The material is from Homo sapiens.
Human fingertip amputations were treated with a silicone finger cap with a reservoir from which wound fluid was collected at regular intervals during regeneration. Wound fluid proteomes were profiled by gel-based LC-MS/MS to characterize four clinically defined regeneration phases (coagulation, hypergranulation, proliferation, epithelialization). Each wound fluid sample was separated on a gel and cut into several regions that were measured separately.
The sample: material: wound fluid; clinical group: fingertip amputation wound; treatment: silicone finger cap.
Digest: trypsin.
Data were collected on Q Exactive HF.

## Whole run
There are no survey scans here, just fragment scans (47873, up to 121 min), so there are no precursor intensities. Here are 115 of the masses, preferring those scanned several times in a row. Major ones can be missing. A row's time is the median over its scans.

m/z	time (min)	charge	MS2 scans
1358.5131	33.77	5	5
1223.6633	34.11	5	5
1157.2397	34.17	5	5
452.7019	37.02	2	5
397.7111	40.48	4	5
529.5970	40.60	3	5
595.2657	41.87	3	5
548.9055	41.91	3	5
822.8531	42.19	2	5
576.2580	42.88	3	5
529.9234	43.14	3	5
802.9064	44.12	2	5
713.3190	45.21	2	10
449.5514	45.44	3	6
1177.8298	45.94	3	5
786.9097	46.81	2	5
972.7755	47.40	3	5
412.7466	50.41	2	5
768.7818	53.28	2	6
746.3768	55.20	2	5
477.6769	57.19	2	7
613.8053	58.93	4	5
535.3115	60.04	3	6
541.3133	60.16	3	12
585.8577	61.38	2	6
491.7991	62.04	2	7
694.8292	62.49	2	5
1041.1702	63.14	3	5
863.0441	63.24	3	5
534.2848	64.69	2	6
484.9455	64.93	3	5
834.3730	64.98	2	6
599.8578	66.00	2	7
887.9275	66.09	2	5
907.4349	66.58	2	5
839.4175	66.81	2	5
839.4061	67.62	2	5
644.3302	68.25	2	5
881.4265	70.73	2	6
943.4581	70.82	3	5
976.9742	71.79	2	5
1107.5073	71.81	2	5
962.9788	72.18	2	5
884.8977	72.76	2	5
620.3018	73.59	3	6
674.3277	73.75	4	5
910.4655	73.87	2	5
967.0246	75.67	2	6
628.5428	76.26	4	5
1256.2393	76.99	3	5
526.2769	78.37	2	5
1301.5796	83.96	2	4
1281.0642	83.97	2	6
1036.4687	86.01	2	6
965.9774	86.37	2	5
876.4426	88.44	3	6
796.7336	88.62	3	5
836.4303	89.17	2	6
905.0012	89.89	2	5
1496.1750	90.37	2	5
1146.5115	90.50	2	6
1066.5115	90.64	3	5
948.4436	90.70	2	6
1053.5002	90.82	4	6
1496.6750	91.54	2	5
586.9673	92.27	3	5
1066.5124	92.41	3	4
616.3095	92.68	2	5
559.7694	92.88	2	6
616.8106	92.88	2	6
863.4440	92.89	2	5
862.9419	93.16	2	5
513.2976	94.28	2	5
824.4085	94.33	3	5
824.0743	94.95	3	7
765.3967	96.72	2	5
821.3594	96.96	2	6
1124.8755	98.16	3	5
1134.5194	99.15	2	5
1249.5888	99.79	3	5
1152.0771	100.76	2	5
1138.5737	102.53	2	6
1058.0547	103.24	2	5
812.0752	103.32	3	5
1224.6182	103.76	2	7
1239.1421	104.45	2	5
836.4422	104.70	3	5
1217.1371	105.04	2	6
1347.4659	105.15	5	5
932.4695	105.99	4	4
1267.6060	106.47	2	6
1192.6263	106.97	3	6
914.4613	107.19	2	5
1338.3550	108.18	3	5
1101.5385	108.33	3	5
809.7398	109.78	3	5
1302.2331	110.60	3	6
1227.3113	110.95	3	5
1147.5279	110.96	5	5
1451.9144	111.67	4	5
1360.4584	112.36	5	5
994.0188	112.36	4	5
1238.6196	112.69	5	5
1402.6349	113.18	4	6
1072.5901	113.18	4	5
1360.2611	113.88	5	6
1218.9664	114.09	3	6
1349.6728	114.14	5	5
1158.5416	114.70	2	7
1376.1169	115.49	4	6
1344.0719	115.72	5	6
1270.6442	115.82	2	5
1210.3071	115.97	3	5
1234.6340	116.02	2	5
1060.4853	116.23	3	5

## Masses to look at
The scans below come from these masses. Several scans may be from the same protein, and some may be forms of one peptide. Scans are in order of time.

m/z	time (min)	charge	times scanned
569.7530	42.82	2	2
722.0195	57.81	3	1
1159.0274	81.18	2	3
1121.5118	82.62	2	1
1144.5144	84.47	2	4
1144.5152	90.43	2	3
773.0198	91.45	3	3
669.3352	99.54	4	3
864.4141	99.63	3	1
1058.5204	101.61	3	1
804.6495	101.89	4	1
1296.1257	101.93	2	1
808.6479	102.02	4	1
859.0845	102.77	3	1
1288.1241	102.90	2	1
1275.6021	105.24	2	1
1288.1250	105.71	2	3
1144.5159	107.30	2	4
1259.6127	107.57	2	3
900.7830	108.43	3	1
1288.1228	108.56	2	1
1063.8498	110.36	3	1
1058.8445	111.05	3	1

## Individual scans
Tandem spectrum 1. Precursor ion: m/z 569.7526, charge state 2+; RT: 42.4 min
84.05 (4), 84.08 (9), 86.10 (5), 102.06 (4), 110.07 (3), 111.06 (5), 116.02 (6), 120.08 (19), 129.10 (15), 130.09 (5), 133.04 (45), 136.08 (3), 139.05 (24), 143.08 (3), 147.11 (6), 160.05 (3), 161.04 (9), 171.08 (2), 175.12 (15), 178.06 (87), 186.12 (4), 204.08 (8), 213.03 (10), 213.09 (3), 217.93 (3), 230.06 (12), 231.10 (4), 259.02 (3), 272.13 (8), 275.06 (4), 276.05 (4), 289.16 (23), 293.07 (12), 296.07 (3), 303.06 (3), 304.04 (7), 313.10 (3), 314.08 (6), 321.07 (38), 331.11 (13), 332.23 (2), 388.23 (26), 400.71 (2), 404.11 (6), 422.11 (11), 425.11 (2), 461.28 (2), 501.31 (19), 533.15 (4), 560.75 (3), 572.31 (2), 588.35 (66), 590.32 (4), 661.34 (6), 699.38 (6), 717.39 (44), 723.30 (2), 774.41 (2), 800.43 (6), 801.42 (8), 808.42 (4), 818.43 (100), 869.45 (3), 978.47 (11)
Annotation: 175.12 is y1 +R; 289.16 is y2 +N; 388.23 is y3 +V; 501.31 is y4 +L; 588.35 is y5 +S; 717.39 is y6 +E; 818.43 is y7 +T; 978.47 is y8 +C(+57.02); 321.07 is b2 +C(+57.02)C(+57.02); 422.11 is b3 +T; 272.13 is y2-17; 699.38 is y6-18; 800.43 is y7-18; 400.71 is y7-18(2+); 303.06 is b2-18; 404.11 is b3-18; 533.15 is b4-18; 133.04 is a1; 293.07 is a2; 560.75 is prec-18(2+); 213.09 is int. TE-18; 231.10 is int. TE; 84.05 is imm. E-18; 86.10 is imm. L/I; 102.06 is imm. E
Top candidate: C(+57.02)C(+57.02)TESLVNR 99%

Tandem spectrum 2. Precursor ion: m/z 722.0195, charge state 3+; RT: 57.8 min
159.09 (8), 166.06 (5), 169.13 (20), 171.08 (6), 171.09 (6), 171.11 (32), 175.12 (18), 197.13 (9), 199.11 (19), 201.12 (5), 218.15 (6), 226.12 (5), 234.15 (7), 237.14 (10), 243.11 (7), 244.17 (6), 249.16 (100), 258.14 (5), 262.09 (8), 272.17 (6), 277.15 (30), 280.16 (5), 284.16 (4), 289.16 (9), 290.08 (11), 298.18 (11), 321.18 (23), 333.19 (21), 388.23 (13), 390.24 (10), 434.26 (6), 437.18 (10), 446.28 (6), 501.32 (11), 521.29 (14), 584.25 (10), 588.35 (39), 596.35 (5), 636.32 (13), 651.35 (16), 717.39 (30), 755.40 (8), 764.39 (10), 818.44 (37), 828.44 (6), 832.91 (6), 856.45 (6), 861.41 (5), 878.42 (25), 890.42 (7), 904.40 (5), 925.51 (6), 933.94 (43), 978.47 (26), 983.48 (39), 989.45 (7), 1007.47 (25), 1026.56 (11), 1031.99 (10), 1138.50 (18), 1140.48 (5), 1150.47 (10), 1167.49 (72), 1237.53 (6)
Compared with scan 1, this peptide measures about 1025.55 Da heavier. The peaks in common include that scan's y1, y2, y3, y4, y5, y6, y7 and y8.
Annotation: 175.12 is y1 +R; 289.16 is y2 +N; 388.23 is y3 +V; 501.32 is y4 +L; 588.35 is y5 +S; 717.39 is y6 +E; 818.44 is y7 +T; 978.47 is y8 +C(+57.02); 1138.50 is y9 +C(+57.02); 832.91 is y13(2+); 890.42 is y14(2+) +D; 933.94 is y15(2+) +S; 983.48 is y16(2+) +V; 1031.99 is y17(2+) +P; 199.11 is b2 +TP; 298.18 is b3 +V; 755.40 is b7; 856.45 is b8 +T; 1026.56 is b9 +K(+42.01); 280.16 is b3-18; 171.11 is a2; 169.13 is int. PV-28; 197.13 is int. PV; 201.12 is int. VT; 262.09 is int. C(+57.02)T; 284.16 is int. PVS
Top candidate: TPVSDRVTK(+42.01)C(+57.02)C(+57.02)TESLVNR 90%

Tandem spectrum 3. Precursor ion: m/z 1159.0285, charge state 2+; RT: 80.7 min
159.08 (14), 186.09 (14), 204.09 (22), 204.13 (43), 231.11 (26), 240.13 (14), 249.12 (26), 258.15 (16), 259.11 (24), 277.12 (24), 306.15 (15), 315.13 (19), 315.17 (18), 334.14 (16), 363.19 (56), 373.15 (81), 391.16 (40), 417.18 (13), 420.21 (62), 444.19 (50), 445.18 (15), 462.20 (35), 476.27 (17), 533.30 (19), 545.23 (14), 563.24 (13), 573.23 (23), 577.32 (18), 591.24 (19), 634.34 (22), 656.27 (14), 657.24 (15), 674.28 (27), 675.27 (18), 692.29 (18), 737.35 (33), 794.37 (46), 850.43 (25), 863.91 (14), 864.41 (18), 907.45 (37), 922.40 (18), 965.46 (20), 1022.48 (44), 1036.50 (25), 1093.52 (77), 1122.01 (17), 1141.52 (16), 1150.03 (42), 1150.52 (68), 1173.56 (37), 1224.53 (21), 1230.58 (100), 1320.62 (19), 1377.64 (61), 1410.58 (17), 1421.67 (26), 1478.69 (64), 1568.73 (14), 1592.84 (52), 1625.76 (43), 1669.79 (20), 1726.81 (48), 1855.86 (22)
Annotation: 204.13 is y1 +K(+57.02); 420.21 is y3 +SE; 533.30 is y4 +L; 634.34 is y5 +T; 794.37 is y6 +C(+57.02); 907.45 is y7 +I; 1022.48 is y8 +D; 1093.52 is y9 +A; 1230.58 is y10 +H; 1377.64 is y11 +F; 1478.69 is y12 +T; 1625.76 is y13 +F; 1726.81 is y14 +T; 863.91 is y14(2+); 1855.86 is y15 +E; 277.12 is b2 +EF; 391.16 is b3 +N; 462.20 is b4 +A; 591.24 is b5 +E; 692.29 is b6 +T; 1224.53 is b10; 315.17 is y2-18; 259.11 is b2-18; 373.15 is b3-18; 444.19 is b4-18; 573.23 is b5-18; 674.28 is b6-18; 675.27 is b6-17; 922.40 is b8-18; 249.12 is a2; 563.24 is a5; 1150.03 is prec-18(2+); 1150.52 is prec-17(2+); 315.13 is int. NAE; 864.41 is y14(2+) isotope
Top candidate: EFNAETFTFHADIC(+57.02)TLSEK(+57.02) 60%; or EFNAETFTFHADIC(+57.02)TLSE(+57.02)K 10%; or anything else 30%

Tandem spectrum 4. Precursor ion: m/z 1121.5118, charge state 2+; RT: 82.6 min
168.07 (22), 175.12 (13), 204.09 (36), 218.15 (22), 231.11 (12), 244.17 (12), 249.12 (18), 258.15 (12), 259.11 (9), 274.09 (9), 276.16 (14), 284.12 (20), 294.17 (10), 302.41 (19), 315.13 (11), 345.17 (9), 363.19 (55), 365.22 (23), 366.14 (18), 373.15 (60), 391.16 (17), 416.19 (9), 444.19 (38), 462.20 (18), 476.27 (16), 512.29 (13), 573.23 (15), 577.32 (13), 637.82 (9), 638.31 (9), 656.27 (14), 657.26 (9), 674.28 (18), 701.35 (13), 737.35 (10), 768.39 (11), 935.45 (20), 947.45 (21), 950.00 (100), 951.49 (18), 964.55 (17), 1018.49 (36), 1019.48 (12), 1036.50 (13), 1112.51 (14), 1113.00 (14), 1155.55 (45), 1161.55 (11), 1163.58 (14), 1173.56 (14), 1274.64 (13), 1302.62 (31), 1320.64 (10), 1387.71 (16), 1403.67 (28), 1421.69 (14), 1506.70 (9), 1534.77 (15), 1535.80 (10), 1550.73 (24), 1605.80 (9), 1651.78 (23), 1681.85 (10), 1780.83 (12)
Annotation: -
Top candidate: unknown

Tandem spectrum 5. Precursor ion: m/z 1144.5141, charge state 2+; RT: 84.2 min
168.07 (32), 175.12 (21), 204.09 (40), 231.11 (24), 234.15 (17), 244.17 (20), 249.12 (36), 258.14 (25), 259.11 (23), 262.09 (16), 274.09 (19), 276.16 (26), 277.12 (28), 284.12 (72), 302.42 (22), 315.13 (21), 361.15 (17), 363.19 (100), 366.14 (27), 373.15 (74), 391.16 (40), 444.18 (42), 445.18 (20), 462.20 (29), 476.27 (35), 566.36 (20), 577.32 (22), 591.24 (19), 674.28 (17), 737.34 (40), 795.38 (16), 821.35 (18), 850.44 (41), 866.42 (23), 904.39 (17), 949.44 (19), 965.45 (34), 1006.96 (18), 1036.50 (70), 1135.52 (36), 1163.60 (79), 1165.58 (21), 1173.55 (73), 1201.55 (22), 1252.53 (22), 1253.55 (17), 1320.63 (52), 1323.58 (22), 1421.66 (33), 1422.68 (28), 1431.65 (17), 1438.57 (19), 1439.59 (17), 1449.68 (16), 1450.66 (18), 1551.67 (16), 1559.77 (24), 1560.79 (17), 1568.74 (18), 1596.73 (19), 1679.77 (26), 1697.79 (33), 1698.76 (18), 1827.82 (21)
Annotation: 276.16 is y2 +EK; 363.19 is y3 +S; 476.27 is y4 +L; 577.32 is y5 +T; 737.34 is y6 +C(+57.02); 850.44 is y7 +I; 965.45 is y8 +D; 1036.50 is y9 +A; 1173.55 is y10 +H; 1320.63 is y11 +F; 1449.68 is y12 +T(+27.99); 1596.73 is y13 +F; 1697.79 is y14 +T; 949.44 is y16(2+) +AE; 277.12 is b2 +EF; 391.16 is b3 +N; 462.20 is b4 +A; 591.24 is b5 +E; 1252.53 is b10; 1323.58 is b11 +A; 1438.57 is b12 +D; 1551.67 is b13 +I; 1006.96 is b17(2+); 258.14 is y2-18; 1431.65 is y12-18; 1679.77 is y14-18; 259.11 is b2-18; 373.15 is b3-18; 444.18 is b4-18; 445.18 is b4-17; 674.28 is b6-18; 821.35 is b7-18; 249.12 is a2; 1135.52 is prec-18(2+); 262.09 is int. C(+57.02)T; 315.13 is int. NAE
Top candidate: EFNAETFT(+27.99)FHADIC(+57.02)TLSEK 90%

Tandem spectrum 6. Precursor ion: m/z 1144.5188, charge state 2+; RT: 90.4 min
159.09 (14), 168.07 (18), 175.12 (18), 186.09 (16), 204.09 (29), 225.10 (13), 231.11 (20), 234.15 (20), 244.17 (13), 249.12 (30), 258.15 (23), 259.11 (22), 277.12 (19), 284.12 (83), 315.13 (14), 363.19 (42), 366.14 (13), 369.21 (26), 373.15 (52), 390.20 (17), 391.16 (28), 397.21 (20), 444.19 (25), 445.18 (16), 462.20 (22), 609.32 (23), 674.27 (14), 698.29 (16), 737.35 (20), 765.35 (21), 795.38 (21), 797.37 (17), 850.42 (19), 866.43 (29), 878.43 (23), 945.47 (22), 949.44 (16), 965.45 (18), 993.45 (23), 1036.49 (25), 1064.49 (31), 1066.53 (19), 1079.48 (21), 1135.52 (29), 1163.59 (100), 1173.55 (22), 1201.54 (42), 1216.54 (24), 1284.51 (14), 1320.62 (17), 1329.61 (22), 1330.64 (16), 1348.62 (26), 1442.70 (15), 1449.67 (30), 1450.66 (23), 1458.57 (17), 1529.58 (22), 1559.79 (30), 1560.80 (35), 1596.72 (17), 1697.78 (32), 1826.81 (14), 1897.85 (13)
The same precursor as scan 5, but 6 min later. A modification may sit on another residue here, which would move the fragments between the two sites. Recurring here: that scan's b2, b3, b4, y3, y12, y13, y14 and y16(2+).
Annotation: 363.19 is y3 +SEK; 765.35 is y6 +C(+57.02)T(+27.99)L; 878.43 is y7 +I; 993.45 is y8 +D; 1064.49 is y9 +A; 1201.54 is y10 +H; 1348.62 is y11 +F; 1449.67 is y12 +T; 1596.72 is y13 +F; 1697.78 is y14 +T; 1826.81 is y15 +E; 1897.85 is y16 +A; 949.44 is y16(2+); 277.12 is b2 +EF; 391.16 is b3 +N; 462.20 is b4 +A; 258.15 is y2-18; 1330.64 is y11-18; 259.11 is b2-18; 373.15 is b3-18; 444.19 is b4-18; 445.18 is b4-17; 674.27 is b6-18; 249.12 is a2; 1135.52 is prec-18(2+); 186.09 is int. NA; 315.13 is int. NAE
Top candidate: EFNAETFTFHADIC(+57.02)T(+27.99)LSEK 70%; or EFNAETFT(+27.99)FHADIC(+57.02)TLSEK 10%; or anything else 20%

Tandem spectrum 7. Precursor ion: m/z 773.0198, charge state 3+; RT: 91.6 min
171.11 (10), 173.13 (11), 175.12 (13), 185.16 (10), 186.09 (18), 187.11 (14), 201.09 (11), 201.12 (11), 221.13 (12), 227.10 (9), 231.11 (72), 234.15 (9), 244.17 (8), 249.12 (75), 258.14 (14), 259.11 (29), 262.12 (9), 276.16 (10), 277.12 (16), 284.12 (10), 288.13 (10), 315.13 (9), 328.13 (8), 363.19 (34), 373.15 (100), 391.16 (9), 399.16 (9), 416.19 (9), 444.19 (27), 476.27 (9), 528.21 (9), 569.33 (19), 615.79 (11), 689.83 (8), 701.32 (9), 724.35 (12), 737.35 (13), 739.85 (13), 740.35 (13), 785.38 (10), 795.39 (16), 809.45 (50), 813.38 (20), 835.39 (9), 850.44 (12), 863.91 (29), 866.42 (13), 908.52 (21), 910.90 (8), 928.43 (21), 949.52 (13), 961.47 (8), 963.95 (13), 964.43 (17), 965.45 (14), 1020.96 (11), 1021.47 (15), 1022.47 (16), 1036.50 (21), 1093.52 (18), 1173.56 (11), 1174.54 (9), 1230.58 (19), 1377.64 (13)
Annotation: 276.16 is y2 +EK; 363.19 is y3 +S; 476.27 is y4 +L; 737.35 is y6 +C(+57.02)T; 850.44 is y7 +I; 965.45 is y8 +D; 1036.50 is y9 +A; 1230.58 is y10 +H(+57.02); 615.79 is y10(2+); 1377.64 is y11 +F; 739.85 is y12(2+) +T; 813.38 is y13(2+) +F; 863.91 is y14(2+) +T; 928.43 is y15(2+) +E; 963.95 is y16(2+) +A; 1020.96 is y17(2+) +N; 277.12 is b2 +EF; 391.16 is b3 +N; 258.14 is y2-18; 259.11 is b2-18; 373.15 is b3-18; 444.19 is b4-18; 249.12 is a2; 173.13 is int. LS-28; 201.09 is int. AE; 201.12 is int. LS; 262.12 is int. FN; 315.13 is int. NAE; 740.35 is y12(2+) isotope; 1021.47 is y17(2+) isotope
Top candidate: EFNAETFTFH(+57.02)ADIC(+57.02)TLSEK 45%; or EFNAETFTFHAD(+57.02)IC(+57.02)TLSEK 30%; or anything else 25%

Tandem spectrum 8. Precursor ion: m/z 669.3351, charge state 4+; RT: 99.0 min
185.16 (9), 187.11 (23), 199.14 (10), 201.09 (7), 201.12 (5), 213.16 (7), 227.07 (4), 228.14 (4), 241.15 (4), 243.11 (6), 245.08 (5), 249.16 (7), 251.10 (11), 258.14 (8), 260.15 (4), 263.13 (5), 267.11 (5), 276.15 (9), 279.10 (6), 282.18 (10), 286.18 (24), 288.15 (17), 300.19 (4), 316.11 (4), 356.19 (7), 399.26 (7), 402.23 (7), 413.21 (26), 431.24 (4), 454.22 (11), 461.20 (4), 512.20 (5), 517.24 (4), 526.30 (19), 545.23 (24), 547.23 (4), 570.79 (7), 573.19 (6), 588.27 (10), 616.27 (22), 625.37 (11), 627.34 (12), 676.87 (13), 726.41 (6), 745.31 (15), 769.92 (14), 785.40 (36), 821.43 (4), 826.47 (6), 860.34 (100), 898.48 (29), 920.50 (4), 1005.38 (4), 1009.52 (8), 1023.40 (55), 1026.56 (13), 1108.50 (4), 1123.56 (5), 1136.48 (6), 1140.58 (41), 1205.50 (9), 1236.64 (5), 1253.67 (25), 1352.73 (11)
Annotation: 276.15 is y2 +EK; 413.21 is y3 +H; 526.30 is y4 +L; 625.37 is y5 +V; 785.40 is y6 +C(+57.02); 898.48 is y7 +L; 1140.58 is y9 +NQ; 570.79 is y9(2+); 1253.67 is y10 +L; 627.34 is y10(2+); 1352.73 is y11 +V; 676.87 is y11(2+); 726.41 is y12(2+) +V; 769.92 is y13(2+) +S; 826.47 is y14(2+) +L; 288.15 is b2 +RM; 545.23 is b4 +PC(+57.02); 616.27 is b5 +A; 745.31 is b6 +E; 860.34 is b7 +D; 1023.40 is b8 +Y; 512.20 is b8(2+); 1136.48 is b9 +L; 258.14 is y2-18; 1009.52 is y8-17; 1123.56 is y9-17; 1236.64 is y10-17; 1005.38 is b8-18; 1205.50 is b10-18; 260.15 is a2; 517.24 is a4; 588.27 is a5; 185.16 is int. VL-28; 187.11 is int. SV; 199.14 is int. VV; 201.09 is int. AE; 201.12 is int. LS; 213.16 is int. VL; 227.07 is int. ED-18; 228.14 is int. LN; 243.11 is int. NQ; 245.08 is int. ED; 251.10 is int. DY-28; 267.11 is int. HE; 279.10 is int. DY; 282.18 is int. LSV-18; 286.18 is int. SVV; 300.19 is int. LSV; 316.11 is int. AED; 356.19 is int. LNQ; 399.26 is int. LSVV; 573.19 is int. PC(+57.02)AED
Top candidate: RMPC(+57.02)AEDYLSVVLNQLC(+57.02)VLHEK 99%

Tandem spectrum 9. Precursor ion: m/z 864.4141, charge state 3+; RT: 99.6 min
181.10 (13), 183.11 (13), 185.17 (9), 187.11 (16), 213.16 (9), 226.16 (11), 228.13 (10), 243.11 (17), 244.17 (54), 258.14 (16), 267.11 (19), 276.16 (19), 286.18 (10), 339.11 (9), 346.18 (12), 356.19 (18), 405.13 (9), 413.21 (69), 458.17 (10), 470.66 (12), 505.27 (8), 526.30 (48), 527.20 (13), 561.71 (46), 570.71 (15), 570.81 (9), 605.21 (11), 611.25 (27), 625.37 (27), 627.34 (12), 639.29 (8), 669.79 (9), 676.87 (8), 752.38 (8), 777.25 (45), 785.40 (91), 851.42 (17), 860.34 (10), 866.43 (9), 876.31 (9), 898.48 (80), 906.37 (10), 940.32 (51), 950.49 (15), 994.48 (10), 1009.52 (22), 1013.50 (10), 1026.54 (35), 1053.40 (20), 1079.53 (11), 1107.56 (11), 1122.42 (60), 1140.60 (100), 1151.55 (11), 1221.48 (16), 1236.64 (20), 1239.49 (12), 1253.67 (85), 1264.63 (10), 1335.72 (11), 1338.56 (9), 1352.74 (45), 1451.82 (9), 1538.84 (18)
Relative to scan 8, this peptide measures about 83.09 Da lighter. The peaks in common include scan 8's y4, y5, y6, y7, y10, y10(2+), y11 and y11(2+). Moved by the same mass: that scan's b7 to 777.25 (b6 here), b8 to 940.32 (b7 here), b9 to 1053.40 (b8 here).
Annotation: 276.16 is y2 +EK; 413.21 is y3 +H; 526.30 is y4 +L; 625.37 is y5 +V; 785.40 is y6 +C(+57.02); 898.48 is y7 +L; 1026.54 is y8 +Q; 1253.67 is y10 +LN; 627.34 is y10(2+); 1352.74 is y11 +V; 676.87 is y11(2+); 1538.84 is y13 +SV; 405.13 is b3 +M(+15.99)PC(+57.02); 605.21 is b5 +AE; 777.25 is b6 +D(+57.02); 940.32 is b7 +Y; 1053.40 is b8 +L; 258.14 is y2-18; 1009.52 is y8-17; 1236.64 is y10-17; 1335.72 is y11-17; 181.10 is b2-64; 1122.42 is b9-18; 1221.48 is b10-18; 185.17 is int. VL-28; 187.11 is int. SV; 213.16 is int. VL; 228.13 is int. LN; 243.11 is int. NQ; 267.11 is int. HE; 286.18 is int. SVV; 356.19 is int. LNQ; 458.17 is int. PC(+57.02)AE
Top candidate: M(+15.99)PC(+57.02)AED(+57.02)YLSVVLNQLC(+57.02)VLHEK 75%; or M(+15.99)PC(+57.02)AE(+57.02)DYLSVVLNQLC(+57.02)VLHEK 10%; or anything else 15%

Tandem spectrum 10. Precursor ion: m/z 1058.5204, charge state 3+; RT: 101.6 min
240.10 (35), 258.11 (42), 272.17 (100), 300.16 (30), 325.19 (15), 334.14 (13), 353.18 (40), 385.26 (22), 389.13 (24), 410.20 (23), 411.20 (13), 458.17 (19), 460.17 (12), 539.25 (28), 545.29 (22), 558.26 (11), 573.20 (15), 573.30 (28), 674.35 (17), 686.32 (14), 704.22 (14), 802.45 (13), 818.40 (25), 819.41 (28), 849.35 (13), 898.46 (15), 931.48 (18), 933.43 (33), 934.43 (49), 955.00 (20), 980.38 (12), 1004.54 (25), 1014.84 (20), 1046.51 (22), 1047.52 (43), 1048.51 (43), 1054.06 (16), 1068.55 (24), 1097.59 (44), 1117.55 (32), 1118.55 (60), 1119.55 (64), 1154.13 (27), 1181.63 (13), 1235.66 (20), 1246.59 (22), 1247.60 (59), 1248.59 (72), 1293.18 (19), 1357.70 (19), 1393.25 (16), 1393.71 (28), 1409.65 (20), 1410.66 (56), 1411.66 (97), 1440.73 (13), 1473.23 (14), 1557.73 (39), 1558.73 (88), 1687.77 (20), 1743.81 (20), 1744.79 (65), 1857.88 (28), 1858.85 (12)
Annotation: 573.30 is y5; 674.35 is y6 +T; 802.45 is y7 +K; 931.48 is y8 +E; 1068.55 is y9 +H; 1181.63 is y10 +L; 1440.73 is y12 +C(+57.02)V; 898.46 is y15(2+) +NQL; 955.00 is y16(2+) +L; 1004.54 is y17(2+) +V; 1054.06 is y18(2+) +V; 1097.59 is y19(2+) +S; 1154.13 is y20(2+) +L; 1235.66 is y21(2+) +Y; 1293.18 is y22(2+) +D; 1357.70 is y23(2+) +E; 1473.23 is y25(2+) +C(+57.02)A; 1014.84 is y26(3+) +P; 389.13 is b3 +MPC(+57.02); 460.17 is b4 +A; 980.38 is b8; 458.17 is int. PC(+57.02)AE; 573.20 is int. PC(+57.02)AED
Top candidate: MPC(+57.02)AEDYLSVVLNQLC(+57.02)VLHEKTPVSDR 99%
Likely interfering peptide: EQLGEFYEALDC(+57.02)LC(+57.02)IPR (2+), giving 272.17 is y2; 385.26 is y3; 545.29 is y4; 818.40 is y6; 933.43 is y7; 1046.51 is y8; 1117.55 is y9; 1246.59 is y10; 1409.65 is y11

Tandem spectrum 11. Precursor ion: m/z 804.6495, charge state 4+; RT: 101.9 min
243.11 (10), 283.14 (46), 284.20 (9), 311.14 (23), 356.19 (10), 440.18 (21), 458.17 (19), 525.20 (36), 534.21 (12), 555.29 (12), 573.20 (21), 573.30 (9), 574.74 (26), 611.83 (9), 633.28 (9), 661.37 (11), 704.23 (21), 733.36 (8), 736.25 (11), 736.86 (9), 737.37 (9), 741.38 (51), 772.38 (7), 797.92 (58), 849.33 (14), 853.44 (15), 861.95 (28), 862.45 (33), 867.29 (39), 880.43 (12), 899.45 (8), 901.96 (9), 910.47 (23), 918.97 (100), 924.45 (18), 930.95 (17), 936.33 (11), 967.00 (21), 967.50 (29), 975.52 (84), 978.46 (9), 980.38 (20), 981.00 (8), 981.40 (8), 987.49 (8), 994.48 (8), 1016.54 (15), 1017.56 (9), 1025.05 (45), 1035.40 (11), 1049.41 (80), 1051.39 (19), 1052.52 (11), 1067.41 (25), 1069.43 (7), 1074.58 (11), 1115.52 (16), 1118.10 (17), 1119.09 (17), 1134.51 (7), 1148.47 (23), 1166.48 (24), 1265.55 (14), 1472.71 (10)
Annotation: 573.30 is y5; 862.45 is y14(2+); 704.23 is b6; 867.29 is b7 +Y; 980.38 is b8 +L; 1067.41 is b9 +S; 1166.48 is b10 +V; 1265.55 is b11 +V; 555.29 is y5-18; 733.36 is y12-17(2+); 853.44 is y14-18(2+); 910.47 is y15-18(2+); 967.00 is y16-18(2+); 967.50 is y16-17(2+); 1016.54 is y17-18(2+); 1049.41 is b9-18; 1148.47 is b10-18; 356.19 is int. LNQ; 573.20 is int. PC(+57.02)AED; 736.25 is int. PC(+57.02)AEDY
Top candidate: MPC(+57.02)AEDYLSVVLNQLC(+57.02)VLHEK(+42.05)TPVSDR 35%; or anything else 65%

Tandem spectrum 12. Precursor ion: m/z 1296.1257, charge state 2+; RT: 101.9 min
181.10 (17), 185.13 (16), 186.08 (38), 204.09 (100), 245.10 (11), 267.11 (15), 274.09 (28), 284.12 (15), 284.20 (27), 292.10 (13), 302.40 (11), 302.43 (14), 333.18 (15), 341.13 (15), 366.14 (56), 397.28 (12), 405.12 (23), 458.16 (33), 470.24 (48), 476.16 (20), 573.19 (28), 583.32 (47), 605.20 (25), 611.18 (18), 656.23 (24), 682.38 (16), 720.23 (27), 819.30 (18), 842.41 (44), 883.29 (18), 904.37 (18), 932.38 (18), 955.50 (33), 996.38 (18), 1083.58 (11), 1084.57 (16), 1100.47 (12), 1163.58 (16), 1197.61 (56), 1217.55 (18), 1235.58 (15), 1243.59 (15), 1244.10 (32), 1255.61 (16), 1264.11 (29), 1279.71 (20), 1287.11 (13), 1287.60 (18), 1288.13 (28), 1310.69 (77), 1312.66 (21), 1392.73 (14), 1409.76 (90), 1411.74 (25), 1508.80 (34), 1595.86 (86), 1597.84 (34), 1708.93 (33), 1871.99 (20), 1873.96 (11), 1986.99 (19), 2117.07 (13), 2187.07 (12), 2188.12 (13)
Annotation: 333.18 is y2 +E(+57.02)K; 470.24 is y3 +H; 583.32 is y4 +L; 682.38 is y5 +V; 842.41 is y6 +C(+57.02); 955.50 is y7 +L; 1083.58 is y8 +Q; 1197.61 is y9 +N; 1310.69 is y10 +L; 1409.76 is y11 +V; 1508.80 is y12 +V; 1595.86 is y13 +S; 1708.93 is y14 +L; 1871.99 is y15 +Y; 1986.99 is y16 +D; 2187.07 is y18 +AE; 245.10 is b2 +M(+15.99)P; 405.12 is b3 +C(+57.02); 476.16 is b4 +A; 605.20 is b5 +E; 720.23 is b6 +D; 883.29 is b7 +Y; 996.38 is b8 +L; 1392.73 is y11-17; 181.10 is b2-64; 341.13 is b3-64; 656.23 is b6-64; 819.30 is b7-64; 932.38 is b8-64; 1217.55 is b11-64; 1287.11 is prec-18(2+); 1287.60 is prec-17(2+); 573.19 is int. PC(+57.02)AED
Top candidate: M(+15.99)PC(+57.02)AEDYLSVVLNQLC(+57.02)VLHE(+57.02)K 60%; or M(+15.99)PC(+57.02)AEDYLSVVLNQLC(+57.02)VLH(+57.02)EK 5%; or anything else 35%

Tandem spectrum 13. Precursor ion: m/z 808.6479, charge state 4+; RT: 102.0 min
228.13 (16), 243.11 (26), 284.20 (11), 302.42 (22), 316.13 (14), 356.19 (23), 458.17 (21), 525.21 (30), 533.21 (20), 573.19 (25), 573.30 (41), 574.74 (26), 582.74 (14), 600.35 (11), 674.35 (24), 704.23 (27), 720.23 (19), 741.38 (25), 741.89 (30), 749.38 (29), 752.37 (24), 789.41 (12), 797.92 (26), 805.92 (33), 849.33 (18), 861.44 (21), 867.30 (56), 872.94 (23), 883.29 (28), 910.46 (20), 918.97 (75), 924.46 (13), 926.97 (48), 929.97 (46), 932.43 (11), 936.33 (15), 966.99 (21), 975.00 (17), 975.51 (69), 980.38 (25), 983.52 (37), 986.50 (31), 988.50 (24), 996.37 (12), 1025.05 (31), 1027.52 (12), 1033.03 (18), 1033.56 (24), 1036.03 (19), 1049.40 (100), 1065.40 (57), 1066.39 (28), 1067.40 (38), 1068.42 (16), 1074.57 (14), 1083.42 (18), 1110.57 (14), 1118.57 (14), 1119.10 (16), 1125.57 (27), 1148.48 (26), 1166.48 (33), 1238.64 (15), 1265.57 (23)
Annotation: 573.30 is y5; 674.35 is y6 +T; 1033.56 is y17(2+); 704.23 is b6; 867.30 is b7 +Y; 980.38 is b8 +L; 1067.40 is b9 +S; 1166.48 is b10 +V; 1265.57 is b11 +V; 861.44 is y14-18(2+); 975.00 is y16-18(2+); 1025.05 is y17-17(2+); 1074.57 is y18-17(2+); 1049.40 is b9-18; 1148.48 is b10-18; 356.19 is int. LNQ; 458.17 is int. PC(+57.02)AE; 573.19 is int. PC(+57.02)AED
Top candidate: MPC(+57.02)AEDYLSVVLNQLC(+57.02)VLH(+15.99)EK(+42.01)TPVSDR 15%; or M(+15.99)PC(+57.02)AEDYLSVVLNQLC(+57.02)VLHEK(+42.01)TPVSDR 15%; or anything else 70%

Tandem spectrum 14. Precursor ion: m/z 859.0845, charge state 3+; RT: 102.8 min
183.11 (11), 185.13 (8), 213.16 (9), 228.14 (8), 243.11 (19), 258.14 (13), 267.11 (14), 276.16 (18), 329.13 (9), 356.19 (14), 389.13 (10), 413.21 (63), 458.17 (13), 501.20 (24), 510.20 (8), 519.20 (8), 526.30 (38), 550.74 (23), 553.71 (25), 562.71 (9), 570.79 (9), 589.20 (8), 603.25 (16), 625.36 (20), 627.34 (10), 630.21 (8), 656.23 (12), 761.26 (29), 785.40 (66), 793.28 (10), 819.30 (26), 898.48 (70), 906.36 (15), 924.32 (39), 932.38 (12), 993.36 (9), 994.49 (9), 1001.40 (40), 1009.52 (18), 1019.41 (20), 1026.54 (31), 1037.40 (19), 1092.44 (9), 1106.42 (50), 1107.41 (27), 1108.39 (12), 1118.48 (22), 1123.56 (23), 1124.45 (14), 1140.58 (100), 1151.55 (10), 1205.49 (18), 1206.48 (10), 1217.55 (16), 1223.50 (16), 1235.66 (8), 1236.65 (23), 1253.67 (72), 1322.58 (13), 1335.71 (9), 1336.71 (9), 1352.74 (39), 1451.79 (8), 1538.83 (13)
Annotation: 276.16 is y2 +EK; 413.21 is y3 +H; 526.30 is y4 +L; 625.36 is y5 +V; 785.40 is y6 +C(+57.02); 898.48 is y7 +L; 1026.54 is y8 +Q; 1140.58 is y9 +N; 570.79 is y9(2+); 1253.67 is y10 +L; 627.34 is y10(2+); 1352.74 is y11 +V; 1451.79 is y12 +V; 1538.83 is y13 +S; 389.13 is b3 +MPC(+57.02); 761.26 is b6 +AED(+57.02); 924.32 is b7 +Y; 1037.40 is b8 +L; 1223.50 is b10 +SV; 1322.58 is b11 +V; 258.14 is y2-18; 1123.56 is y9-17; 1235.66 is y10-18; 1236.65 is y10-17; 1335.71 is y11-17; 1106.42 is b9-18; 1205.49 is b10-18; 213.16 is int. VL; 228.14 is int. LN; 243.11 is int. NQ; 267.11 is int. HE; 329.13 is int. PC(+57.02)A; 356.19 is int. LNQ; 458.17 is int. PC(+57.02)AE; 630.21 is int. PC(+57.02)AED(+57.02); 793.28 is int. PC(+57.02)AED(+57.02)Y; 1336.71 is y11-17 isotope
Top candidate: MPC(+57.02)AED(+57.02)YLSVVLNQLC(+57.02)VLHEK 40%; or MPC(+57.02)AE(+57.02)DYLSVVLNQLC(+57.02)VLHEK 15%; or M(+57.02)PC(+57.02)AEDYLSVVLNQLC(+57.02)VLHEK 10%; or PMC(+57.02)AED(+57.02)YLSVVLNQLC(+57.02)VLHEK 5%; or anything else 30%

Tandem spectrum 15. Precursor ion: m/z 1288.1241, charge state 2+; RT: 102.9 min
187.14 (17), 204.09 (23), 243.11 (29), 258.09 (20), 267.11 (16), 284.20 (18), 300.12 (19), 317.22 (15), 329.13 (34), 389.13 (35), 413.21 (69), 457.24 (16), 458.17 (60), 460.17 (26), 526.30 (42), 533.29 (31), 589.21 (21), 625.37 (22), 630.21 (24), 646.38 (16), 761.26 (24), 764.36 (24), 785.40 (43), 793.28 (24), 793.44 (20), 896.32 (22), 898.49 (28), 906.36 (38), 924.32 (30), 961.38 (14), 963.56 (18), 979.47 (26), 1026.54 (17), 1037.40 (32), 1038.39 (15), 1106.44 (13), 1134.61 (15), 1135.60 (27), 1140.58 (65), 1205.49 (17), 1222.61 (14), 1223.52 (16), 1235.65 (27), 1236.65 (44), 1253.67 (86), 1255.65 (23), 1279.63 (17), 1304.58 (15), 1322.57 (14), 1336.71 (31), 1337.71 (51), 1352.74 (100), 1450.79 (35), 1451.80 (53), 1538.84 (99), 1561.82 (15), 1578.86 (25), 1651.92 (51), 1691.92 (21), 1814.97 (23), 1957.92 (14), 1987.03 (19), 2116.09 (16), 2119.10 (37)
Against scan 8, this peptide measures about 99.08 Da lighter. Shared peaks include scan 8's y3, y4, y5, y6, y7, y9, y10 and y11. Moved by the same mass: scan 8's b7 to 761.26 (b6 here), b8 to 924.32 (b7 here), b9 to 1037.40 (b8 here).
Annotation: 413.21 is y3 +HEK; 526.30 is y4 +L; 625.37 is y5 +V; 785.40 is y6 +C(+57.02); 898.49 is y7 +L; 1026.54 is y8 +Q; 1140.58 is y9 +N; 1253.67 is y10 +L; 1352.74 is y11 +V; 1451.80 is y12 +V; 1538.84 is y13 +S; 1651.92 is y14 +L; 1814.97 is y15 +Y; 1987.03 is y16 +D(+57.02); 2116.09 is y17 +E; 1222.61 is y20(2+) +PC(+57.02)A; 389.13 is b3 +MPC(+57.02); 460.17 is b4 +A; 589.21 is b5 +E; 761.26 is b6 +D(+57.02); 924.32 is b7 +Y; 1037.40 is b8 +L; 1322.57 is b11 +SVV; 1235.65 is y10-18; 1236.65 is y10-17; 1205.49 is b10-18; 243.11 is int. NQ; 258.09 is int. PC(+57.02); 267.11 is int. HE; 329.13 is int. PC(+57.02)A; 458.17 is int. PC(+57.02)AE; 630.21 is int. PC(+57.02)AED(+57.02); 793.28 is int. PC(+57.02)AED(+57.02)Y
Top candidate: MPC(+57.02)AED(+57.02)YLSVVLNQLC(+57.02)VLHEK 85%; or anything else 15%

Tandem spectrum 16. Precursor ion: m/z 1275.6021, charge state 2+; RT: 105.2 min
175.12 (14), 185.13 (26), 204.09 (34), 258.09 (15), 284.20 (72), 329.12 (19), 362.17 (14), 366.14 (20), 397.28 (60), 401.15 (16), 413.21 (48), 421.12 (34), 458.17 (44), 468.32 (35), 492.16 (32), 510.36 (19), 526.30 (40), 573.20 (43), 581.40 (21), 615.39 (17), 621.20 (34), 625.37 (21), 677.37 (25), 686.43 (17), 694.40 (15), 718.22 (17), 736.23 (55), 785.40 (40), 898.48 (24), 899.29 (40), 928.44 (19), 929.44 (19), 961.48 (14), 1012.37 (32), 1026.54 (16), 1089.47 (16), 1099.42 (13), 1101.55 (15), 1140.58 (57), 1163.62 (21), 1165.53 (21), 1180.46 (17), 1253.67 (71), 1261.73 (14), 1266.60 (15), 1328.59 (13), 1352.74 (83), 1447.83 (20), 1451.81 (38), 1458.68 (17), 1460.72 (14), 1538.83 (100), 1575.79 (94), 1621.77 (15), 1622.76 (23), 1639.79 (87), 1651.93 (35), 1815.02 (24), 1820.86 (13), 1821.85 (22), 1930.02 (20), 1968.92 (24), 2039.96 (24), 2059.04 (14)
Relative to scan 15, the neutral mass is about 25.04 Da lighter. Shared peaks include that scan's y7, y8, y9, y10, y11, y12, y13 and y14. Moved by the same mass: that scan's b7 to 899.29, b8 to 1012.37.
Annotation: 413.21 is y3 +HEK; 526.30 is y4 +L; 625.37 is y5 +V; 785.40 is y6 +C(+57.02); 898.48 is y7 +L; 1026.54 is y8 +Q; 1140.58 is y9 +N; 1253.67 is y10 +L; 1352.74 is y11 +V; 1451.81 is y12 +V; 1538.83 is y13 +S; 1651.93 is y14 +L; 1930.02 is y16 +DY; 2059.04 is y17 +E; 421.12 is b3 +M(+31.99)PC(+57.02); 492.16 is b4 +A; 621.20 is b5 +E; 736.23 is b6 +D; 899.29 is b7 +Y; 1012.37 is b8 +L; 1099.42 is b9 +S; 718.22 is b6-18; 1180.46 is b10-18; 1266.60 is prec-18(2+); 258.09 is int. PC(+57.02); 329.12 is int. PC(+57.02)A; 458.17 is int. PC(+57.02)AE; 573.20 is int. PC(+57.02)AED
Top candidate: M(+31.99)PC(+57.02)AEDYLSVVLNQLC(+57.02)VLHEK 85%; or anything else 15%

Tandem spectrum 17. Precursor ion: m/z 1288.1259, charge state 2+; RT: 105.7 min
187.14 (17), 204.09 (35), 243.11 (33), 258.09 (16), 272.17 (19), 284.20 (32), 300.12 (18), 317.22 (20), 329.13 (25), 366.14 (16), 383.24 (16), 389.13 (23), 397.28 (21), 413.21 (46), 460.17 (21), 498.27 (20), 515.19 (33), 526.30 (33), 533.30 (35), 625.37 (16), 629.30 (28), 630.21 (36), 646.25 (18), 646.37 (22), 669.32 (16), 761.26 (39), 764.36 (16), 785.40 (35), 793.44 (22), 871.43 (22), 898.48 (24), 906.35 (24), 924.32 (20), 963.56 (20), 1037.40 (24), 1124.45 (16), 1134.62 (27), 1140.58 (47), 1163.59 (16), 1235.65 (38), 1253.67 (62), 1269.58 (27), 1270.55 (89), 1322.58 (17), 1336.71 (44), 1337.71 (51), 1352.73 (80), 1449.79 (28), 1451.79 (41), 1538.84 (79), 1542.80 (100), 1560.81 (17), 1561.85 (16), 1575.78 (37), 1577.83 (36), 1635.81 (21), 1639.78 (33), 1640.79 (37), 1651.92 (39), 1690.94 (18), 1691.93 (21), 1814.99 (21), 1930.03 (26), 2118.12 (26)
The same precursor as scan 15, but 3 min later. A modification may sit on another residue here, which would move the fragments between the two sites. Shared peaks include scan 15's y7, y9, y10, y11, y12, y13, y14 and y15.
Annotation: 413.21 is y3 +HEK; 526.30 is y4 +L; 625.37 is y5 +V; 785.40 is y6 +C(+57.02); 898.48 is y7 +L; 1140.58 is y9 +NQ; 1253.67 is y10 +L; 1352.73 is y11 +V; 1451.79 is y12 +V; 1538.84 is y13 +S; 1651.92 is y14 +L; 1814.99 is y15 +Y; 1930.03 is y16 +D; 389.13 is b3 +MPC(+57.02); 460.17 is b4 +A; 761.26 is b6 +E(+57.02)D; 924.32 is b7 +Y; 1037.40 is b8 +L; 1124.45 is b9 +S; 1322.58 is b11 +VV; 1235.65 is y10-18; 329.13 is int. PC(+57.02)A; 515.19 is int. PC(+57.02)AE(+57.02)
Top candidate: MPC(+57.02)AE(+57.02)DYLSVVLNQLC(+57.02)VLHEK 60%; or MPC(+57.02)AED(+57.02)YLSVVLNQLC(+57.02)VLHEK 25%

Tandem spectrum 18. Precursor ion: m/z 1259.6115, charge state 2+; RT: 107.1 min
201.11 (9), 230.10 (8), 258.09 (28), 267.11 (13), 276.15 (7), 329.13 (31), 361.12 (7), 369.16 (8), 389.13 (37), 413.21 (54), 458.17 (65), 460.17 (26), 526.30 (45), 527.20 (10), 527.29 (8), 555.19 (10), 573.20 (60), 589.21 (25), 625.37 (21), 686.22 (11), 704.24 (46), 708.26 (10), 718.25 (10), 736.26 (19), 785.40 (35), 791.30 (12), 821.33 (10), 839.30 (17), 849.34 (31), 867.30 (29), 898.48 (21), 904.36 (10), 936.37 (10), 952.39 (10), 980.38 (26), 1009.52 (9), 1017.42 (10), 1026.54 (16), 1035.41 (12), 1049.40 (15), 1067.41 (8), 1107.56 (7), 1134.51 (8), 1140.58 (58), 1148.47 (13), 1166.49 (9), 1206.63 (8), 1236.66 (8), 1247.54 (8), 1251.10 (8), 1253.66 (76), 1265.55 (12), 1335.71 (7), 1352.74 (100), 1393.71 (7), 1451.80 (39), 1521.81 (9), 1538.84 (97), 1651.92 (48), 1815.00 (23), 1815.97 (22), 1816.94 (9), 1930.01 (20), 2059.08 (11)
Relative to scan 15, the neutral mass is about 57.03 Da lighter. The peaks in common include scan 15's y8, y9, y10, y11, y12, y13, y14 and y15. Moved by the same mass: that scan's b6 to 704.24, b7 to 867.30, b8 to 980.38, b11 to 1265.55, y16 to 1930.01.
Annotation: 276.15 is y2 +EK; 413.21 is y3 +H; 526.30 is y4 +L; 625.37 is y5 +V; 785.40 is y6 +C(+57.02); 898.48 is y7 +L; 1026.54 is y8 +Q; 1140.58 is y9 +N; 1253.66 is y10 +L; 1352.74 is y11 +V; 1451.80 is y12 +V; 1538.84 is y13 +S; 1651.92 is y14 +L; 1815.00 is y15 +Y; 1930.01 is y16 +D; 389.13 is b3 +MPC(+57.02); 460.17 is b4 +A; 589.21 is b5 +E; 704.24 is b6 +D; 867.30 is b7 +Y; 980.38 is b8 +L; 1067.41 is b9 +S; 1166.49 is b10 +V; 1265.55 is b11 +V; 1009.52 is y8-17; 1335.71 is y11-17; 1521.81 is y13-17; 686.22 is b6-18; 1049.40 is b9-18; 1148.47 is b10-18; 1247.54 is b11-18; 201.11 is a2; 839.30 is a7; 952.39 is a8; 1251.10 is prec-17(2+); 230.10 is int. PC(+57.02)-28; 258.09 is int. PC(+57.02); 267.11 is int. HE; 329.13 is int. PC(+57.02)A; 361.12 is int. C(+57.02)AE; 458.17 is int. PC(+57.02)AE; 573.20 is int. PC(+57.02)AED; 736.26 is int. PC(+57.02)AEDY
Top candidate: MPC(+57.02)AEDYLSVVLNQLC(+57.02)VLHEK 99%

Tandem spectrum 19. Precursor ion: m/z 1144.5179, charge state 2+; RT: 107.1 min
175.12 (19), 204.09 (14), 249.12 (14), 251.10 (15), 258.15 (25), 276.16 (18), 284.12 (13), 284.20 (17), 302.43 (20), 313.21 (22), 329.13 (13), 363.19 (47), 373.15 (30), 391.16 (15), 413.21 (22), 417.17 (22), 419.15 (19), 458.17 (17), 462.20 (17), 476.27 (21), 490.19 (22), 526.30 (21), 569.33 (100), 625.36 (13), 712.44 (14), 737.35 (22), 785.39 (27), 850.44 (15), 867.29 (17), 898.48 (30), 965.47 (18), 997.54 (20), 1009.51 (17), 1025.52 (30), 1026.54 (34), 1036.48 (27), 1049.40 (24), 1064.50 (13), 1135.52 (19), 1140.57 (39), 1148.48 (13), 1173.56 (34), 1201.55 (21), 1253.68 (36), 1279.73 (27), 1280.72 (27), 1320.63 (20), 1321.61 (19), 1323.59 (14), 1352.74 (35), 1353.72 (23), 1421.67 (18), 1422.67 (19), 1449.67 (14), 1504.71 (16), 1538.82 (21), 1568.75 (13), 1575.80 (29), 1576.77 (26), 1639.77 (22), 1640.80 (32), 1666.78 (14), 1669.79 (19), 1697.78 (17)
Annotation: 276.16 is y2 +EK; 363.19 is y3 +S; 476.27 is y4 +L; 737.35 is y6 +C(+57.02)T; 850.44 is y7 +I; 965.47 is y8 +D; 1036.48 is y9 +A; 1173.56 is y10 +H; 1320.63 is y11 +F; 1421.67 is y12 +T; 1568.75 is y13 +F; 1669.79 is y14 +T; 419.15 is b3 +(+27.99)-EFN; 490.19 is b4 +A; 1323.59 is b11; 258.15 is y2-18; 391.16 is a3; 462.20 is a4; 1135.52 is prec-18(2+); 1422.67 is y12 isotope
Top candidate: (+27.99)-EFNAETFTFHADIC(+57.02)TLSEK 45%; or EFNAET(+27.99)FTFHADIC(+57.02)TLSEK 40%; or anything else 15%

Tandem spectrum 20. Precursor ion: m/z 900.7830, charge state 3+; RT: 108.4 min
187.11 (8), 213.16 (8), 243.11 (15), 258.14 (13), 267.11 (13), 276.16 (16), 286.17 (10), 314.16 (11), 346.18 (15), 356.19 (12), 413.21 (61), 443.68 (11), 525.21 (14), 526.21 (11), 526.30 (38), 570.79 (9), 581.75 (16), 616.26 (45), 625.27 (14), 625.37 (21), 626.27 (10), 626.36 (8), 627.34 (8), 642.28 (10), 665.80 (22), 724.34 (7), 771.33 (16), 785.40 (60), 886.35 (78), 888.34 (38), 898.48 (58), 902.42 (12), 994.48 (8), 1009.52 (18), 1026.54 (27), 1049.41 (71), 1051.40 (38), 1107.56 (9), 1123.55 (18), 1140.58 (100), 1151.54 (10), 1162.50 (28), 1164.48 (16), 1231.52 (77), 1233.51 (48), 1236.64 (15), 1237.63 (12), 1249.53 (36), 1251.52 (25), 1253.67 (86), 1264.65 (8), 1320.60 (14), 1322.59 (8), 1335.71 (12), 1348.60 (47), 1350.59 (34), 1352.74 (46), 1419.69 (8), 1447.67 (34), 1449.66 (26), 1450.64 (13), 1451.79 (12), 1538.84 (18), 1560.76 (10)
Relative to scan 8, this peptide measures about 26.02 Da heavier. Shared peaks include that scan's y5, y6, y7, y9, y9(2+), y10, y10(2+) and y11. Shifted by that mass: scan 8's b2 to 314.16, b5 to 642.28, b6 to 771.33, b7 to 886.35, b8 to 1049.41.
Annotation: 276.16 is y2 +EK; 413.21 is y3 +H; 526.30 is y4 +L; 625.37 is y5 +V; 785.40 is y6 +C(+57.02); 898.48 is y7 +L; 1026.54 is y8 +Q; 1140.58 is y9 +N; 570.79 is y9(2+); 1253.67 is y10 +L; 627.34 is y10(2+); 1352.74 is y11 +V; 1451.79 is y12 +V; 1538.84 is y13 +S; 314.16 is b2 +(+26.02)-RM; 642.28 is b5 +PC(+57.02)A; 771.33 is b6 +E; 886.35 is b7 +D; 443.68 is b7(2+); 1049.41 is b8 +Y; 525.21 is b8(2+); 1162.50 is b9 +L; 581.75 is b9(2+); 1249.53 is b10 +S; 625.27 is b10(2+); 1348.60 is b11 +V; 1447.67 is b12 +V; 724.34 is b12(2+); 1560.76 is b13 +L; 258.14 is y2-18; 1009.52 is y8-17; 1123.55 is y9-17; 1236.64 is y10-17; 1335.71 is y11-17; 1231.52 is b10-18; 616.26 is b10-18(2+); 665.80 is b11-18(2+); 1320.60 is a11; 187.11 is int. SV; 213.16 is int. VL; 243.11 is int. NQ; 267.11 is int. HE; 286.17 is int. SVV; 356.19 is int. LNQ
Top candidate: (+26.02)-RMPC(+57.02)AEDYLSVVLNQLC(+57.02)VLHEK 55%; or anything else 45%

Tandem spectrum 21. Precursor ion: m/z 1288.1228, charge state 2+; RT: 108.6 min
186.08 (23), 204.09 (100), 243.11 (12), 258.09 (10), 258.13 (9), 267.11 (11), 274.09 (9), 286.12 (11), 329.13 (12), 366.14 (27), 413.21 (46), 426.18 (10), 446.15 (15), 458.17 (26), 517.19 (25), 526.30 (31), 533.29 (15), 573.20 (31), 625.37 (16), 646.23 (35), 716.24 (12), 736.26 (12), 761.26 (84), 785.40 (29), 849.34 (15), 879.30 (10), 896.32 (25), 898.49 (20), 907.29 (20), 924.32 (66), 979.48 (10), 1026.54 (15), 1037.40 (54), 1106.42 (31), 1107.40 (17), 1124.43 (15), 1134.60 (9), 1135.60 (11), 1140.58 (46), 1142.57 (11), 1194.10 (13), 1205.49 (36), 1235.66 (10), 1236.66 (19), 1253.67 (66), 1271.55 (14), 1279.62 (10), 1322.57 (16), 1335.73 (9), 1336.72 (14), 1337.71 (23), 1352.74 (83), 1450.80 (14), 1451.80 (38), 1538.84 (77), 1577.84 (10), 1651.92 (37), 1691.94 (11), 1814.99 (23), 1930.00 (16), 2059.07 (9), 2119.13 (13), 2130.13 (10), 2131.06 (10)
The same precursor as scan 15, but 6 min later. A modification may sit on another residue here, which would move the fragments between the two sites. The peaks in common include scan 15's y8, y9, y10, y11, y12, y13, y14 and y15.
Annotation: 413.21 is y3 +HEK; 526.30 is y4 +L; 625.37 is y5 +V; 785.40 is y6 +C(+57.02); 898.49 is y7 +L; 1026.54 is y8 +Q; 1140.58 is y9 +N; 1253.67 is y10 +L; 1352.74 is y11 +V; 1451.80 is y12 +V; 1538.84 is y13 +S; 1651.92 is y14 +L; 1814.99 is y15 +Y; 1930.00 is y16 +D; 2059.07 is y17 +E; 1194.10 is y20(2+) +PC(+57.02)A; 286.12 is b2 +(+57.02)-MP; 446.15 is b3 +C(+57.02); 517.19 is b4 +A; 646.23 is b5 +E; 761.26 is b6 +D; 924.32 is b7 +Y; 1037.40 is b8 +L; 1124.43 is b9 +S; 1322.57 is b11 +VV; 1235.66 is y10-18; 1236.66 is y10-17; 1335.73 is y11-17; 1106.42 is b9-18; 1205.49 is b10-18; 258.13 is a2; 896.32 is a7; 1279.62 is prec-17(2+); 243.11 is int. NQ; 258.09 is int. PC(+57.02); 267.11 is int. HE; 329.13 is int. PC(+57.02)A; 458.17 is int. PC(+57.02)AE; 573.20 is int. PC(+57.02)AED; 736.26 is int. PC(+57.02)AEDY
Top candidate: (+57.02)-MPC(+57.02)AEDYLSVVLNQLC(+57.02)VLHEK 60%; or M(+57.02)PC(+57.02)AEDYLSVVLNQLC(+57.02)VLHEK 30%

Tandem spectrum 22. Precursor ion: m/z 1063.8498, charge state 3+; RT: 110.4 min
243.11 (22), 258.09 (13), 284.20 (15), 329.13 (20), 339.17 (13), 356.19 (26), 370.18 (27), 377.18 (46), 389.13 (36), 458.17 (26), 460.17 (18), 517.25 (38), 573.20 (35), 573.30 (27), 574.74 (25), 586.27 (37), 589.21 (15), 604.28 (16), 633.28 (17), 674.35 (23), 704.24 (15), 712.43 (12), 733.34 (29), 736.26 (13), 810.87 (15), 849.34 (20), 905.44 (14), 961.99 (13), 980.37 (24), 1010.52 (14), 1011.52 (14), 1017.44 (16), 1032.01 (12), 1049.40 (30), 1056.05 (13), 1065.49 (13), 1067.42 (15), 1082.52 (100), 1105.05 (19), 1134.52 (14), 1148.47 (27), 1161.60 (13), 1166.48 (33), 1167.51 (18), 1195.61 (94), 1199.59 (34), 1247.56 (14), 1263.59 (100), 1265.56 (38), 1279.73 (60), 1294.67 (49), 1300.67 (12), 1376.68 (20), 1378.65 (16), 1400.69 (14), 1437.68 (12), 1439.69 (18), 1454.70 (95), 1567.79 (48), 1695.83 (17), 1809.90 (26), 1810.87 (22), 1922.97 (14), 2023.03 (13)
Annotation: 377.18 is y3 +SDR; 573.30 is y5 +PV; 674.35 is y6 +T; 389.13 is b3 +MPC(+57.02); 460.17 is b4 +A; 589.21 is b5 +E; 704.24 is b6 +D; 980.37 is b8 +YL; 1067.42 is b9 +S; 1166.48 is b10 +V; 1265.56 is b11 +V; 1378.65 is b12 +L; 1439.69 is y12-17; 1049.40 is b9-18; 1148.47 is b10-18; 1247.56 is b11-18; 329.13 is int. PC(+57.02)A; 356.19 is int. LNQ; 458.17 is int. PC(+57.02)AE; 736.26 is int. PC(+57.02)AEDY
Top candidate: MPC(+57.02)AEDYLSVVLNQLC(+57.02)VLH(+15.99)EKTPVSDR 30%; or anything else 70%

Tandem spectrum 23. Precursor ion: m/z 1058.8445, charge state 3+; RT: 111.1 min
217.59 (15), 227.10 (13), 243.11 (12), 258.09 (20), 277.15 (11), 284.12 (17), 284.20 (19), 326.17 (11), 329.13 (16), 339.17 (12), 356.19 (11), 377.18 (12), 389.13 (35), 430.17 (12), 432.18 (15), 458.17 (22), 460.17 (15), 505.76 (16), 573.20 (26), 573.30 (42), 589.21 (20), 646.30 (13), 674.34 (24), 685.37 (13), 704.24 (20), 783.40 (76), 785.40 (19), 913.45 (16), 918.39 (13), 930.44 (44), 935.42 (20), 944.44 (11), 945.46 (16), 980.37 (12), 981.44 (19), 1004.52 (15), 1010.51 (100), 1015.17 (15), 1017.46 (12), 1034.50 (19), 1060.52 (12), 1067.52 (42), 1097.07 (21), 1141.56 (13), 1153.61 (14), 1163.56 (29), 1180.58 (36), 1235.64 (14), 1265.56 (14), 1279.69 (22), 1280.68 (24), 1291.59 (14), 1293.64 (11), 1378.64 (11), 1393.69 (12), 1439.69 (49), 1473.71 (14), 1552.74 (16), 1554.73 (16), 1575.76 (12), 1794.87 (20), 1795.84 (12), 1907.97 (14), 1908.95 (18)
Relative to scan 10, this peptide measures about 0.97 Da heavier. Shared peaks include that scan's b3, b4, b8, y5 and y6. Moved by the same mass, divided by the ion's charge: scan 10's y22(2+) to 1293.64, y25(2+) to 1473.71, y26(3+) to 1015.17.
Annotation: 377.18 is y3 +SDR; 573.30 is y5 +PV; 674.34 is y6 +T; 1280.68 is y11; 1293.64 is y22(2+); 1393.69 is y24(2+) +AE; 1473.71 is y25(2+) +C(+57.02); 1015.17 is y26(3+) +P; 389.13 is b3 +MPC(+57.02); 460.17 is b4 +A; 589.21 is b5 +E; 704.24 is b6 +D; 980.37 is b8 +YL; 1265.56 is b11 +SVV; 1378.64 is b12 +L; 329.13 is int. PC(+57.02)A; 458.17 is int. PC(+57.02)AE; 573.20 is int. PC(+57.02)AED
Top candidate: MPC(+57.02)AEDYLSVVLN(+0.98)QLC(+57.02)VLHEKTPVSDR 50%; or MPC(+57.02)AEDYLSVVLNQ(+0.98)LC(+57.02)VLHEKTPVSDR 30%; or anything else 20%

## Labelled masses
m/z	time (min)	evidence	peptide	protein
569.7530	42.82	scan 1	C(+57.02)C(+57.02)TESLVNR	ALB
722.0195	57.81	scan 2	TPVSDRVTK(+42.01)C(+57.02)C(+57.02)TESLVNR	ALB
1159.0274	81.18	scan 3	EFNAETFTFHADIC(+57.02)TLSEK(+57.02) (uncertain)	ALB, if the peptide is right
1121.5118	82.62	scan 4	unassigned	-
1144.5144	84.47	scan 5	EFNAETFT(+27.99)FHADIC(+57.02)TLSEK	ALB
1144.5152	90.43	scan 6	EFNAETFTFHADIC(+57.02)T(+27.99)LSEK (site uncertain)	ALB
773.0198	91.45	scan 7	EFNAETFTFH(+57.02)ADIC(+57.02)TLSEK (only a guess)	ALB, if the peptide is right
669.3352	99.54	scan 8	RMPC(+57.02)AEDYLSVVLNQLC(+57.02)VLHEK	ALB
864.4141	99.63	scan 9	M(+15.99)PC(+57.02)AED(+57.02)YLSVVLNQLC(+57.02)VLHEK (site uncertain)	ALB
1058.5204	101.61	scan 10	MPC(+57.02)AEDYLSVVLNQLC(+57.02)VLHEKTPVSDR	ALB
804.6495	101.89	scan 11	MPC(+57.02)AEDYLSVVLNQLC(+57.02)VLHEK(+42.05)TPVSDR (only a guess)	ALB, if the peptide is right
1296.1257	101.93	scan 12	M(+15.99)PC(+57.02)AEDYLSVVLNQLC(+57.02)VLHE(+57.02)K (uncertain)	ALB, if the peptide is right
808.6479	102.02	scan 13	MPC(+57.02)AEDYLSVVLNQLC(+57.02)VLH(+15.99)EK(+42.01)TPVSDR (only a guess)	ALB, if the peptide is right
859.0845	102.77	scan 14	MPC(+57.02)AED(+57.02)YLSVVLNQLC(+57.02)VLHEK (only a guess)	ALB, if the peptide is right
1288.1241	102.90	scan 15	MPC(+57.02)AED(+57.02)YLSVVLNQLC(+57.02)VLHEK	ALB
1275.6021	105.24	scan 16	M(+31.99)PC(+57.02)AEDYLSVVLNQLC(+57.02)VLHEK	ALB
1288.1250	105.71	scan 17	MPC(+57.02)AE(+57.02)DYLSVVLNQLC(+57.02)VLHEK (site uncertain)	ALB
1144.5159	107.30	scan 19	(+27.99)-EFNAETFTFHADIC(+57.02)TLSEK (site uncertain)	ALB
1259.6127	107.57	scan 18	MPC(+57.02)AEDYLSVVLNQLC(+57.02)VLHEK	ALB
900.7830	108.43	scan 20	(+26.02)-RMPC(+57.02)AEDYLSVVLNQLC(+57.02)VLHEK (uncertain)	ALB, if the peptide is right
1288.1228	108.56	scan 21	(+57.02)-MPC(+57.02)AEDYLSVVLNQLC(+57.02)VLHEK (site uncertain)	ALB
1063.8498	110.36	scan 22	MPC(+57.02)AEDYLSVVLNQLC(+57.02)VLH(+15.99)EKTPVSDR (only a guess)	ALB, if the peptide is right
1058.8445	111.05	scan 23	MPC(+57.02)AEDYLSVVLN(+0.98)QLC(+57.02)VLHEKTPVSDR (uncertain)	ALB, if the peptide is right

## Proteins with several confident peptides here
- Scans 1, 2, 5, 6, 8, 9, 10, 15, 16, 17, 18, 19 and 21: 6 peptides of Albumin (ALB, P02768). These scans cover residues 469-508 and 525-543 of its 609 residues. Scans 3, 7, 11, 12, 13, 14, 20, 22 and 23 may belong here too.